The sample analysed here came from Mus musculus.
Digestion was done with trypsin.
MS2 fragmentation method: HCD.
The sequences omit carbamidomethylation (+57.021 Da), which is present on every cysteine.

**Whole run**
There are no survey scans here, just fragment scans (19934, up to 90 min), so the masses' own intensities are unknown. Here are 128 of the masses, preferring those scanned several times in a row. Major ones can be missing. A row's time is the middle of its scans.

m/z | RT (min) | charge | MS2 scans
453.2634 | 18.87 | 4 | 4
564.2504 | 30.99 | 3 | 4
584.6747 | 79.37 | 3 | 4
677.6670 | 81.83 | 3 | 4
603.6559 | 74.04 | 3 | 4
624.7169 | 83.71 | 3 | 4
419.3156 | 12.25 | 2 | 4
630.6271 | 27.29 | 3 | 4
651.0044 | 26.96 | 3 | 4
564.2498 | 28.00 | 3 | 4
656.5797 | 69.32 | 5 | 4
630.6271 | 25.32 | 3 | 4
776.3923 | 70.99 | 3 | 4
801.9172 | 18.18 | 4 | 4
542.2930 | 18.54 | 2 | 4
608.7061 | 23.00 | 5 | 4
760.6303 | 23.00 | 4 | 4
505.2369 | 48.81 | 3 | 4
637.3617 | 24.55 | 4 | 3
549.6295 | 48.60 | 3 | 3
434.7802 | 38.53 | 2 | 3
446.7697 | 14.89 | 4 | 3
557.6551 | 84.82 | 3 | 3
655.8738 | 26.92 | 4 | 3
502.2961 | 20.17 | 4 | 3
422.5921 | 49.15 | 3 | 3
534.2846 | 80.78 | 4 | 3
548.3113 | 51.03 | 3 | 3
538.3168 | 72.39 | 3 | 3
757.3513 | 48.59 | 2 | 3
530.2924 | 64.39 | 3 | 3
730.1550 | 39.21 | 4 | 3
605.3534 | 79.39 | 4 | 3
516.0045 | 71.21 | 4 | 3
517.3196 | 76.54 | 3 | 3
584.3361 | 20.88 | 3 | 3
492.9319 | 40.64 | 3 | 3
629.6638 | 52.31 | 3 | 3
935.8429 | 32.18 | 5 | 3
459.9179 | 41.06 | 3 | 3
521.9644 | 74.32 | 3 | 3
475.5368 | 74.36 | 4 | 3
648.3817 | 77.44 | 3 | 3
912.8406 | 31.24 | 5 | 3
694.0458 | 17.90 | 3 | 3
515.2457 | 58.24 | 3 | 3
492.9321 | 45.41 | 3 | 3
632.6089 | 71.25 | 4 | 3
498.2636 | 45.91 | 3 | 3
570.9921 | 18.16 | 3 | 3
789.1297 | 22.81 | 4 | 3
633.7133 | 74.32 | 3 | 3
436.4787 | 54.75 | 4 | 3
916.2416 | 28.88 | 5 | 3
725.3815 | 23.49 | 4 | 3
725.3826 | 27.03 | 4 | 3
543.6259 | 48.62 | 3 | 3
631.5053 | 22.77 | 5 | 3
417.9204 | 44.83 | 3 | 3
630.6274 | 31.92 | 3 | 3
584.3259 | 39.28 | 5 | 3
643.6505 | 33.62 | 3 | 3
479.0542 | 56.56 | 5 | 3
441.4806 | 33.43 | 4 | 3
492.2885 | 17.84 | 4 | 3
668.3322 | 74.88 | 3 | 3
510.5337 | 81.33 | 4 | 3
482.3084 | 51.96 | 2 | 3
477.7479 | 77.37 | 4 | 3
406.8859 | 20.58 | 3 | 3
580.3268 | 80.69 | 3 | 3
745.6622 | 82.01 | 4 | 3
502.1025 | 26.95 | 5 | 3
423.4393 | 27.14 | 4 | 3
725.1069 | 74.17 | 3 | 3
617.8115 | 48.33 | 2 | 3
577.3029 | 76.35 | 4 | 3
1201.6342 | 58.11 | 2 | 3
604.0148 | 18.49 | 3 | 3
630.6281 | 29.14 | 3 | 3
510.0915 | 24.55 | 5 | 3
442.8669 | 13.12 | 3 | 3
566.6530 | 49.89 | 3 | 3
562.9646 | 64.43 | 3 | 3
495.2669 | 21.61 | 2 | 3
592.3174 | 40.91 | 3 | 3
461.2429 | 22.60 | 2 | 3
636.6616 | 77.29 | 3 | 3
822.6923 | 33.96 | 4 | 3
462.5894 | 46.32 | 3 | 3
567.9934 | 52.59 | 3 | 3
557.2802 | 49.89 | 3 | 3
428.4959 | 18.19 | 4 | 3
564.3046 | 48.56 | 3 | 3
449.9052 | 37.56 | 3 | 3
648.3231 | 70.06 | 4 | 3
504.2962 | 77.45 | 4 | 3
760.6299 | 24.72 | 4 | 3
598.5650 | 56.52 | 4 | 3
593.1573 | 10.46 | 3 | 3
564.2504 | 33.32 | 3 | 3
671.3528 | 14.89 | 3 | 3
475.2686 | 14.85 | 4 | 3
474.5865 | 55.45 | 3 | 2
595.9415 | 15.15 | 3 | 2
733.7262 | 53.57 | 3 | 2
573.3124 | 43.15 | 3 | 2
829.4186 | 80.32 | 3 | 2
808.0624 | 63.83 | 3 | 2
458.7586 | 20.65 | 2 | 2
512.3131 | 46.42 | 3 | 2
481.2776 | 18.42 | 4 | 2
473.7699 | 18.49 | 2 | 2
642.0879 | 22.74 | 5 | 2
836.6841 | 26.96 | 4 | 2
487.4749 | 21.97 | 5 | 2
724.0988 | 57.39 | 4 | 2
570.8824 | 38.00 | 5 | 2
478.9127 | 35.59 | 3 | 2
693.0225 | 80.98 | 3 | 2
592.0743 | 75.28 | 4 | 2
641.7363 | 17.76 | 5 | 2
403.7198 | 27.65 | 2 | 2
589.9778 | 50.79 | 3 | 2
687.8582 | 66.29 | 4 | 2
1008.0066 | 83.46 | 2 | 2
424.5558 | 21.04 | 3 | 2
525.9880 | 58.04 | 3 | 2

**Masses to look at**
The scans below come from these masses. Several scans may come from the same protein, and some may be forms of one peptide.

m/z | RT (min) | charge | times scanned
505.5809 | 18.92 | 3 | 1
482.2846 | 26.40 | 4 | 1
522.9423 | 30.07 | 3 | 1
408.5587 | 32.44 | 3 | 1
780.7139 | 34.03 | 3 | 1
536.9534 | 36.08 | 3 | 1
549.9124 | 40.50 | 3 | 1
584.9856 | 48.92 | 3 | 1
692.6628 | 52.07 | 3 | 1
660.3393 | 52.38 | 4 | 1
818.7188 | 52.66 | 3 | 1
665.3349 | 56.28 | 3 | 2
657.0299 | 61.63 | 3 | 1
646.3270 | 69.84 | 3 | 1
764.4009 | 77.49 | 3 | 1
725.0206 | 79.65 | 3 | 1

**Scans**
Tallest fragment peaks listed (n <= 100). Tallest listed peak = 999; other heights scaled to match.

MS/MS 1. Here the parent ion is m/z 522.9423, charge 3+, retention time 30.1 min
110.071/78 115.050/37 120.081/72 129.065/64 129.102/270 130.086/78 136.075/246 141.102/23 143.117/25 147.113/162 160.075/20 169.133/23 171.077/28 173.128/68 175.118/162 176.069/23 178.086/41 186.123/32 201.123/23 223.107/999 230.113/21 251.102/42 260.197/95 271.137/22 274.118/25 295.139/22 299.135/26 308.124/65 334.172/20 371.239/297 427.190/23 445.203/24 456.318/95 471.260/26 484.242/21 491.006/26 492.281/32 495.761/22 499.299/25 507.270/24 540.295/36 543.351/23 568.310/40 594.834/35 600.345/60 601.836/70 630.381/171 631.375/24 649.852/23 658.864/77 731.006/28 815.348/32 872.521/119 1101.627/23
Peptide: SYGASTQK(gg)SSPVLK (99%)
Marked peaks: a2 = 223.11 | y1-H2O = 129.10 | Imm-Y = 136.08 | y6 = 630.38 | y1 = 147.11 | y7 = 872.52 | y4 = 456.32 | y2 = 260.20 | y1-NH3 = 130.09 | y12^2+ = 658.86 | b3 = 308.12 | GA internal = 129.07 | b2 = 251.10 | y10^2+ = 594.83 | y8-NH3^2+ = 492.28 | y9 = 1101.63 | y12-H2O^2+ = 649.85 | y5 = 543.35 | TQ internal = 230.11

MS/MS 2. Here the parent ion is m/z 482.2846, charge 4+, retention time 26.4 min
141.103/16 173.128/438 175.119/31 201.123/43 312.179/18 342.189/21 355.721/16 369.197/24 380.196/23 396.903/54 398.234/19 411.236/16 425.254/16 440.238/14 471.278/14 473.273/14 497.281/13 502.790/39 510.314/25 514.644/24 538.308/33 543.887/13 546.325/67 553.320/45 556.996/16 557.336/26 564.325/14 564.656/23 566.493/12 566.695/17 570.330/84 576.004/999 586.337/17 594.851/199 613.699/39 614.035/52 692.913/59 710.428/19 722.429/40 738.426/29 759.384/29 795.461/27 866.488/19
Peptide: SIGQRPVPGVGRPKPQPR (99%)
Marked peaks: y16^3+ = 576.00 | a2 = 173.13 | y11^2+ = 594.85 | y10^2+ = 546.33 | y13^2+ = 692.91 | y11^3+ = 396.90 | y17^3+ iso1 = 614.04 | b2 = 201.12 | y6 = 722.43 | y17^3+ = 613.70 | y1 = 175.12 | b7 = 738.43 | GQR internal = 342.19 | a7 = 710.43 | y11-NH3^2+ = 586.34 | y15^3+ = 557.00 | PGVGRP internal = 564.33 | y4 = 497.28

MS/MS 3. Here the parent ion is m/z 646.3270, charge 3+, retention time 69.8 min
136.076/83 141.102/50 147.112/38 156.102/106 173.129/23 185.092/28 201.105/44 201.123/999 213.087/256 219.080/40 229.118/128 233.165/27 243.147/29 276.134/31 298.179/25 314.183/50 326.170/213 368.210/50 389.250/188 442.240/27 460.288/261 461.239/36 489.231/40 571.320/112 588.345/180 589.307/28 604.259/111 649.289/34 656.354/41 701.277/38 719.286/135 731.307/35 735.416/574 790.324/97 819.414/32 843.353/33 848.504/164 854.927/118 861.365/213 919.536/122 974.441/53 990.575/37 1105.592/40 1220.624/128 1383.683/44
Peptide: DIPDLYDDAAIFQAK(gg)K (99%)
Marked peaks: a2 = 201.12 | y5 = 735.42 | y3 = 460.29 | PD internal = 213.09 | b3 = 326.17 | y2 = 389.25 | y4 = 588.35 | y6 = 848.50 | PDLYDD internal = 719.29 | y10 = 1220.62 | b2 = 229.12 | y7 = 919.54 | y14^2+ = 854.93 | y4-NH3 = 571.32 | PDLYD internal = 604.26 | Imm-Y = 136.08 | y5^2+ = 368.21 | AK(gg) internal = 314.18 | y11 = 1383.68 | y9 = 1105.59 | PDLY internal = 489.23 | y1 = 147.11 | y8 = 990.58 | FQ internal = 276.13 | FQAK(gg) internal = 589.31 | PD-CO internal = 185.09 | QAK(gg) internal = 442.24 | a3 = 298.18

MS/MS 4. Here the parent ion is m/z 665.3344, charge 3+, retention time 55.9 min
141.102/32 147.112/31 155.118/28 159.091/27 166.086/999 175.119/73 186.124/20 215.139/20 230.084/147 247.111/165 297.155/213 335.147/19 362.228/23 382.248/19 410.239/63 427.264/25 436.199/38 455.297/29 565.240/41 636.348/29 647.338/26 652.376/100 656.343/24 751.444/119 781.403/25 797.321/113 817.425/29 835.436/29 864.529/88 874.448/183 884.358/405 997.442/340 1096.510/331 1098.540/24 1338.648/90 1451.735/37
Peptide: VM(ox)PAQLK(gg)VLSMTETCR (99%)
Marked peaks: y7 = 884.36 | y8 = 997.44 | y9 = 1096.51 | PAQ internal = 297.16 | y14^2+ = 874.45 | b2 = 247.11 | PAQLK(gg)V internal = 751.44 | y6 = 797.32 | PAQLK(gg) internal = 652.38 | y10 = 1338.65 | y1 = 175.12 | PAQL internal = 410.24 | y4 = 565.24 | y3 = 436.20 | y11 = 1451.74 | LK(gg)V internal = 455.30 | b6 = 656.34 | y2 = 335.15

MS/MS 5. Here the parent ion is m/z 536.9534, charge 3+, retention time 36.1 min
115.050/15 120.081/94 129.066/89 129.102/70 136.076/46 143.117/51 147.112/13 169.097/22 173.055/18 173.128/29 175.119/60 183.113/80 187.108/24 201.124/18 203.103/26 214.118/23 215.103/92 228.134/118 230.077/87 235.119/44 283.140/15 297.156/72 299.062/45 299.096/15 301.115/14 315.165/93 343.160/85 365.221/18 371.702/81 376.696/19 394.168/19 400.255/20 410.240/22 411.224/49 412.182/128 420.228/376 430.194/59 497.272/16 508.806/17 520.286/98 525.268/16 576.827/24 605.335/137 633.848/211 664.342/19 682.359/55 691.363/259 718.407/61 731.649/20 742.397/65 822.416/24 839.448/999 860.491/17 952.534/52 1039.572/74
Peptide: GAVDGGLSIPHSTK(gg)R (99%)
Marked peaks: y6 = 839.45 | y6^2+ = 420.23 | y12^2+ = 691.36 | y11^2+ = 633.85 | y4 = 605.34 | b3 = 228.13 | y8^2+ = 520.29 | a4 = 315.17 | VD internal = 215.10 | b2 = 129.07 | DGG internal = 230.08 | b4 = 343.16 | y5^2+ = 371.70 | LS-H2O internal = 183.11 | y8 = 1039.57 | y5 = 742.40 | y1 = 175.12 | y12-H2O^2+ = 682.36 | y7 = 952.53 | y6-H2O^2+ = 411.22 | PH internal = 235.12 | LS-CO internal = 173.13 | y9^2+ = 576.83 | VD-CO internal = 187.11 | y6-NH3 = 822.42 | LS internal = 201.12 | DG internal = 173.06 | GG internal = 115.05

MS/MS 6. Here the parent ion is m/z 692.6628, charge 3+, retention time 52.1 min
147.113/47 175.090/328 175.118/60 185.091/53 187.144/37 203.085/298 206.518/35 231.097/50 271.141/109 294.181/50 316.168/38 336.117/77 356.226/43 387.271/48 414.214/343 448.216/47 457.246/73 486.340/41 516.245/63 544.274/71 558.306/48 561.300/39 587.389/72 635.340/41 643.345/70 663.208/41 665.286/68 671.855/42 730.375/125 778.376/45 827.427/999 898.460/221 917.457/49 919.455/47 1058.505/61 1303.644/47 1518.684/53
Peptide: AMLK(gg)TEETCAPSVSYFK (99%)
Marked peaks: y7 = 827.43 | y7^2+ = 414.21 | a2 = 175.09 | b2 = 203.09 | y8 = 898.46 | y6 = 730.38 | b4-NH3^2+ = 271.14 | y3 = 457.25 | y4 = 544.27 | y5 = 643.35 | b11-NH3^2+ = 665.29 | y9 = 1058.51 | y13 = 1518.68 | PS internal = 185.09 | y2 = 294.18 | TE internal = 231.10 | b4 = 558.31 | y1 = 147.11 | LK(gg) internal = 356.23 | b3 = 316.17

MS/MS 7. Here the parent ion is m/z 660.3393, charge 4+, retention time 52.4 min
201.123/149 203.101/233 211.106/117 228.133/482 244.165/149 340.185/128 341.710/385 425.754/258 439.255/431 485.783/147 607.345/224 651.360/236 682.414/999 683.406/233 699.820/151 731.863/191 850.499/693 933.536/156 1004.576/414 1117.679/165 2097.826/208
Peptide: VQYK(gg)SNCKPSTFAYPAPLEVPK (35%); alternatively VQYKSNCK(gg)PSTFAYPAPLEVPK (25%); alternatively something unlisted (40%)
The site of the modification is ambiguous.
Marked peaks (top candidate): y6 = 682.41 | y8 = 850.50 | b2 = 228.13 | PLEV internal = 439.26 | y6^2+ = 341.71 | y8^2+ = 425.75 | PAPLEV internal = 607.35 | y2 = 244.17 | PLE internal = 340.19 | b2-NH3 = 211.11

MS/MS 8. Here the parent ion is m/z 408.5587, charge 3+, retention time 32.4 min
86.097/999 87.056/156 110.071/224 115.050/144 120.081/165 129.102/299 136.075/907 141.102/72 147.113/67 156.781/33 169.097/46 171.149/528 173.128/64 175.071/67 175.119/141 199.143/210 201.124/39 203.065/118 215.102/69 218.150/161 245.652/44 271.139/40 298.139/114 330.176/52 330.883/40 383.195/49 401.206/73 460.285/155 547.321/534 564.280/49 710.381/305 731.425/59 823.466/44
Peptide: VVDSLYSK(gg)AK (99%)
Marked peaks: Imm-L/I = 86.10 | Imm-Y = 136.08 | y4 = 547.32 | a2 = 171.15 | y5 = 710.38 | y1-H2O = 129.10 | b2 = 199.14 | y2 = 218.15 | y3 = 460.29 | DS internal = 203.07 | b4 = 401.21 | VD internal = 215.10 | y1 = 147.11 | DS-CO internal = 175.07 | SK(gg) internal = 330.18 | YSK(gg)A internal = 564.28 | b4-H2O = 383.20 | y6 = 823.47 | y2-NH3 = 201.12

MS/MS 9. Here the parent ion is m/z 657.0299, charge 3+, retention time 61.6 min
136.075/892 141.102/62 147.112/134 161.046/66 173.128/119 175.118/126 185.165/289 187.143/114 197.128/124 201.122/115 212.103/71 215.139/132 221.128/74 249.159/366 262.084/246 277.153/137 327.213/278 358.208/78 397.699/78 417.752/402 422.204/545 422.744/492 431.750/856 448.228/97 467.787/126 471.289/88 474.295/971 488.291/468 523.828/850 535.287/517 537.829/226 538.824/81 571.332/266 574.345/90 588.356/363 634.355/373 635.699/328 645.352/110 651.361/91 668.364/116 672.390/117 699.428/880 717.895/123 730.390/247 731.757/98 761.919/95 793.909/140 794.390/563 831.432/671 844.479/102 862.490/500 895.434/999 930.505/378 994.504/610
Peptide: LGRPFKYIVTCVIM(ox)QK (99%)
Marked peaks: y7 = 895.43 | Imm-Y = 136.08 | b6 = 699.43 | b7^2+ = 431.75 | y7-CH4SO = 831.43 | y8 = 994.50 | y6 = 794.39 | y3 = 422.20 | y4 = 535.29 | b7 = 862.49 | b7-H2O^2+ = 422.74 | b8^2+ = 488.29 | y8-CH4SO = 930.51 | y5 = 634.36 | YI-CO internal = 249.16 | b10^2+ = 588.36 | p-CH4SO^3+ = 635.70 | b3 = 327.21 | b5 = 571.33 | y6-CH4SO = 730.39 | TC internal = 262.08 | b9^2+ = 537.83 | YI internal = 277.15 | y1 = 147.11 | b12^2+ = 717.90 | VT-CO internal = 173.13 | b11^2+ = 668.36 | VT internal = 201.12 | b7-H2O = 844.48 | y7^2+ = 448.23 | p-NH3^3+ = 651.36 | y4-CH4SO = 471.29 | y6^2+ = 397.70 | y3-CH4SO = 358.21

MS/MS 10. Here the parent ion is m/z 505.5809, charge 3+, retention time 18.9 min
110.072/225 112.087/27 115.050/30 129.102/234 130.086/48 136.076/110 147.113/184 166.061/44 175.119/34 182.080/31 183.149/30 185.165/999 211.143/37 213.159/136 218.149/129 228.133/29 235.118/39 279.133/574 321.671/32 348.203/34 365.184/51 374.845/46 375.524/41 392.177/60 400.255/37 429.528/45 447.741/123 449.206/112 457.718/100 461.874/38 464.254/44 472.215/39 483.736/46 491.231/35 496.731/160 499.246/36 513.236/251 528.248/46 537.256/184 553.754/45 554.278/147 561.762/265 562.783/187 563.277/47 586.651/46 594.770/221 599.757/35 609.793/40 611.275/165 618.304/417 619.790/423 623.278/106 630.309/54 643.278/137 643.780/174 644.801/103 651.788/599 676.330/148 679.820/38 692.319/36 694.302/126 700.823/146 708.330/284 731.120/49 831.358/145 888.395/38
Peptide: VINDK(gg)HDDVM(ox)AK (99%)
Marked peaks: a2 = 185.17 | y10^2+ = 651.79 | y10-CH4SO^2+ = 619.79 | y11^2+ = 708.33 | y1-H2O = 129.10 | Imm-H = 110.07 | y9^2+ = 594.77 | y8^2+ = 537.26 | y1 = 147.11 | y10-NH3^2+ iso1 = 643.78 | y11-CH4SO^2+ = 676.33 | y7 = 831.36 | y10-NH3^2+ = 643.28 | b2 = 213.16 | y2 = 218.15 | y6 = 694.30 | y6-CH4SO = 630.31 | y3 = 365.18 | y1-NH3 = 130.09 | y8-H2O^2+ = 528.25 | y4 = 464.25 | NDK(gg) internal = 472.22 | y4-CH4SO = 400.26 | IN internal = 228.13

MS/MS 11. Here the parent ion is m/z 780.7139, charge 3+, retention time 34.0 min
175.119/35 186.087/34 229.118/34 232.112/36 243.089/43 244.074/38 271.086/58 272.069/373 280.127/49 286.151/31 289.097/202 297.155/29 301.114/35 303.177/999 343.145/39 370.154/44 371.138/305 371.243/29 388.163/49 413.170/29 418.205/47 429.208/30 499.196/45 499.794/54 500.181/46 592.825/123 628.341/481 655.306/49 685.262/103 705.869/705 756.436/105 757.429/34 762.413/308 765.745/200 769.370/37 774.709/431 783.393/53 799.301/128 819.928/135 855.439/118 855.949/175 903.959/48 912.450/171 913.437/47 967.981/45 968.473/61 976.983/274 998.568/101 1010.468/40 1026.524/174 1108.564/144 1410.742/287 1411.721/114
Peptide: QCVENADLPEGEK(gg)KPIDQR (95%)
Marked peaks: y2 = 303.18 | y11^2+ = 705.87 | y5 = 628.34 | p-H2O^3+ = 774.71 | b2-NH3 = 272.07 | y12^2+ = 762.41 | b3-NH3 = 371.14 | y11 = 1410.74 | y16^2+ = 976.98 | b2 = 289.10 | y14^2+ iso1 = 855.95 | y17^2+ = 1026.52 | y15^2+ = 912.45 | y13^2+ = 819.93 | b7-H2O = 799.30 | y9^2+ = 592.83 | y14^2+ = 855.44 | y6 = 756.44 | b6-NH3 = 685.26 | y7 = 998.57 | y16-NH3^2+ = 968.47 | b2-H2O = 271.09 | y7^2+ = 499.79 | PEGEK(gg) internal = 655.31 | b3 = 388.16 | y15-NH3^2+ = 903.96 | y3 = 418.21 | b4-NH3 = 500.18 | y16-H2O^2+ = 967.98 | b4-H2O = 499.20 | b3-H2O = 370.15 | b17-H2O^2+ = 1010.47 | NAD internal = 301.11 | y1 = 175.12 | NA internal = 186.09 | VE internal = 229.12 | y2-NH3 = 286.15 | GEK(gg) internal = 429.21 | PEGE internal = 413.17 | K(gg)K internal = 371.24

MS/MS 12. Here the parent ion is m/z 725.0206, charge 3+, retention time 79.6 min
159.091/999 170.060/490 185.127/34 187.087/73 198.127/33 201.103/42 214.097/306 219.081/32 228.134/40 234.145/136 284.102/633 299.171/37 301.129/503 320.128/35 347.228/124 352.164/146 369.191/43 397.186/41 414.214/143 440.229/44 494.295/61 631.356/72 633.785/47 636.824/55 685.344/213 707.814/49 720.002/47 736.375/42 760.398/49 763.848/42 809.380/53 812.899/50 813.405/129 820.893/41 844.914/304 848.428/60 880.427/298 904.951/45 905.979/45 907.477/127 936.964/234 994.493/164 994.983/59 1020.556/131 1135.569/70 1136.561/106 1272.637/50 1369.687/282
Peptide: WNLAAM(ox)TPHDFIEHFLSK (99%)
Marked peaks: Imm-W = 159.09 | b2-NH3 = 284.10 | b2 = 301.13 | y14^2+ = 844.91 | y15^2+ = 880.43 | y11 = 1369.69 | y16^2+ = 936.96 | y11^2+ = 685.34 | b3 = 414.21 | y2 = 234.15 | y8 = 1020.56 | y3 = 347.23 | y5 = 631.36 | y9 = 1135.57 | y4 = 494.30 | y15-CH4SO^2+ = 848.43 | y10^2+ = 636.82 | y13^2+ = 809.38 | y10 = 1272.64 | y6 = 760.40 | b3-NH3 = 397.19 | NL internal = 228.13 | NLA internal = 299.17 | AM(ox)T internal = 320.13 | LA internal = 185.13 | AM(ox) internal = 219.08

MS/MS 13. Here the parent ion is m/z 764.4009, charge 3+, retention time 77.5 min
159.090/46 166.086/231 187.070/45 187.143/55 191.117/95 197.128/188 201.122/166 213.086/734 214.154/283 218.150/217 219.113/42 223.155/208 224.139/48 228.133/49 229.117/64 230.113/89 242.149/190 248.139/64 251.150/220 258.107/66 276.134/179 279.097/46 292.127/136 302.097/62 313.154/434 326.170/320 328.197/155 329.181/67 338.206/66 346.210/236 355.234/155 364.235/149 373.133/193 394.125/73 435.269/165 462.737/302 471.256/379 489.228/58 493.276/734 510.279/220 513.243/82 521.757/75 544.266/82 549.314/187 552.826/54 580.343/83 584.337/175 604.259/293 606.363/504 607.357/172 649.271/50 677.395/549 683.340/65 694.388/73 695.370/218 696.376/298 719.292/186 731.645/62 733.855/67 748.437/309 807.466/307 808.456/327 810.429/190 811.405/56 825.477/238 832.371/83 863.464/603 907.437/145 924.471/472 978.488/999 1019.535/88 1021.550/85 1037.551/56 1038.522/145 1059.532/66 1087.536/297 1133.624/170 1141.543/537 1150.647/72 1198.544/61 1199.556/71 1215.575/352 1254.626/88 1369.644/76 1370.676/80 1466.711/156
Peptide: QLLK(gg)DIPDLYDDAAIFQAK (99%)
Marked peaks: y9 = 978.49 | PD internal = 213.09 | y4 = 493.28 | y8 = 863.46 | y6 = 677.40 | y10 = 1141.54 | y5 = 606.36 | LK(gg)D internal = 471.26 | b6-NH3 = 808.46 | DIP internal = 326.17 | y7 = 748.44 | b6-H2O = 807.47 | PDLYD internal = 604.26 | a2 = 214.15 | b6 = 825.48 | y3 = 346.21 | b8-H2O^2+ = 510.28 | b5-NH3 = 695.37 | y2 = 218.15 | DDAA internal = 373.13 | b2 = 242.15 | FQ internal = 276.13 | LLK(gg)D internal = 584.34 | b9-NH3 = 1133.62 | y2-NH3 = 201.12 | y13 = 1466.71 | y3-H2O = 328.20 | b3 = 355.23 | y11 = 1254.63 | b8-H2O = 1019.54 | b4-NH3 = 580.34 | y12 = 1369.64 | YDD internal = 394.13 | b5-H2O = 694.39 | b9 = 1150.65 | y13^2+ = 733.86 | y3-NH3 = 329.18 | b3-NH3 = 338.21 | DAA internal = 258.11 | DI internal = 229.12 | FQ-CO internal = 248.14 | DDA internal = 302.10 | b8 = 1037.55 | b2-H2O = 224.14 | YD internal = 279.10 | DA internal = 187.07

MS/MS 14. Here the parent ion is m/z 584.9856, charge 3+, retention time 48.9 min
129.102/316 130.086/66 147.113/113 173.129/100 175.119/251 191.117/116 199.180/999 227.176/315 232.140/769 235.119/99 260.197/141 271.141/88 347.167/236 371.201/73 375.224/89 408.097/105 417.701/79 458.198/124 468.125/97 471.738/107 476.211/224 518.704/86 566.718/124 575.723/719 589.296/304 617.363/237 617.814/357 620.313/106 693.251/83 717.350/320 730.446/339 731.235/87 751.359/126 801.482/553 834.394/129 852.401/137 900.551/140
Peptide: HPLTGGGMTVALK(gg)DIK selected as M+1 (99%)
Marked peaks: y6 = 801.48 | y5 = 730.45 | y1-H2O = 129.10 | y4 = 617.36 | y2 = 260.20 | y7 = 900.55 | b9 = 852.40 | b9-H2O = 834.39 | b8 = 751.36 | y1 = 147.11 | b7 = 620.31 | b2 = 235.12 | y3 = 375.22 | b9-H2O^2+ = 417.70 | y1-NH3 = 130.09

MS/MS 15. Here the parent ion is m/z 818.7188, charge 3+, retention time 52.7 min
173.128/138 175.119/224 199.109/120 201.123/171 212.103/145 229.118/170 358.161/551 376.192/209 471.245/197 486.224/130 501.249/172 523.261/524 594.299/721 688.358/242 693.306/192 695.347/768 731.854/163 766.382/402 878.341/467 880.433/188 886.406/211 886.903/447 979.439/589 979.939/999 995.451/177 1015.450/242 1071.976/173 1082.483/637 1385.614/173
Peptide: LDELQDK(gg)SESLSDNATAFSNR (99%)
Marked peaks: y6 = 695.35 | y5 = 594.30 | y10 = 1082.48 | b3 = 358.16 | y4 = 523.26 | y7 = 766.38 | y1 = 175.12 | y3 = 376.19 | b4 = 471.25 | y8 = 880.43 | y9 = 995.45 | a2 = 201.12 | b2 = 229.12

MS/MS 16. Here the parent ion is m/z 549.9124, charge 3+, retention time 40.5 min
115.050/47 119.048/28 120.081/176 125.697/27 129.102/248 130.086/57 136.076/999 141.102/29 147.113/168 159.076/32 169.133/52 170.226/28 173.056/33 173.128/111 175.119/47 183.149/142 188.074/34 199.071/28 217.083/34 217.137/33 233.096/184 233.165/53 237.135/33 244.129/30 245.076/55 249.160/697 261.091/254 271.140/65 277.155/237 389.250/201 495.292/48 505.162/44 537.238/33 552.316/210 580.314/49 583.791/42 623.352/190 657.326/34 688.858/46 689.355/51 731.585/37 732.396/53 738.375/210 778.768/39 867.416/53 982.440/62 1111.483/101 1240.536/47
Peptide: YLMEEDEDAYK(gg)K (99%)
Marked peaks: Imm-Y = 136.08 | a2 = 249.16 | ME internal = 261.09 | y1-H2O = 129.10 | b2 = 277.16 | y5 = 738.38 | y3 = 552.32 | y2 = 389.25 | y4 = 623.35 | ME-CO internal = 233.10 | y1 = 147.11 | y8 = 1111.48 | y7 = 982.44 | y1-NH3 = 130.09 | ED internal = 245.08 | y6 = 867.42 | y9 = 1240.54 | MEED internal = 505.16 | ED-CO internal = 217.08 | b4 = 537.24

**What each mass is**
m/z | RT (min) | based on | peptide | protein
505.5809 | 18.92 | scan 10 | VINDK(gg)HDDVM(ox)AK | Psmd1
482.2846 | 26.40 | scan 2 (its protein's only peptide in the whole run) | SIGQRPVPGVGRPKPQPR | Myo1f (rests on one peptide)
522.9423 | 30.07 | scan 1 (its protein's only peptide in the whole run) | SYGASTQK(gg)SSPVLK | Trp53rka (rests on one peptide)
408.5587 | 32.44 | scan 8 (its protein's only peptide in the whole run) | VVDSLYSK(gg)AK | Psmd11 (rests on one peptide)
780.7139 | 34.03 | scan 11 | QCVENADLPEGEK(gg)KPIDQR | Psmd1
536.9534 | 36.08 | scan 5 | GAVDGGLSIPHSTK(gg)R | Rpl5
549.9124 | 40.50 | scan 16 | YLMEEDEDAYK(gg)K | Rpl5
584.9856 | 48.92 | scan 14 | HPLTGGGMTVALK(gg)DIK selected as M+1 | Sqle
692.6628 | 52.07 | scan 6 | AMLK(gg)TEETCAPSVSYFK | Ccnd1
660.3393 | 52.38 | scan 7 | VQYK(gg)SNCKPSTFAYPAPLEVPK (only a guess) | Psmd1, if the peptide is right
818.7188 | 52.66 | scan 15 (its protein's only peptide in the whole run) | LDELQDK(gg)SESLSDNATAFSNR | Vamp4 (rests on one peptide)
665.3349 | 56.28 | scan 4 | VM(ox)PAQLK(gg)VLSMTETCR | Psmd1
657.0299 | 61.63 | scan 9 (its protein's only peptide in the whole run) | LGRPFKYIVTCVIM(ox)QK | Dynlt1 (rests on one peptide)
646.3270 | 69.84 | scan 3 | DIPDLYDDAAIFQAK(gg)K | Sqle
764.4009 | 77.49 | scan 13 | QLLK(gg)DIPDLYDDAAIFQAK | Sqle
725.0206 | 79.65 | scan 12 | WNLAAM(ox)TPHDFIEHFLSK | Ccnd1

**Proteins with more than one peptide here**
- Scans 3, 13 and 14: 3 peptides of Squalene monooxygenase (Sqle, P52019). These scans cover residues 412-427 and 431-450 of its 572 residues.
- Scans 4, 10 and 11: 3 peptides of 26S proteasome non-ATPase regulatory subunit 1 (Psmd1, Q3TXS7). These scans cover residues 111-129, 716-727 and 884-899 of its 953 residues. Scan 7 may belong here too.
- Scans 5 and 16: 2 peptides of Large ribosomal subunit protein uL18 (Rpl5, P47962). These scans cover residues 165-179 and 210-221 of its 297 residues.
- Scans 6 and 12: 2 peptides of G1/S-specific cyclin-D1 (Ccnd1, P25322). These scans cover residues 30-46 and 150-167 of its 295 residues.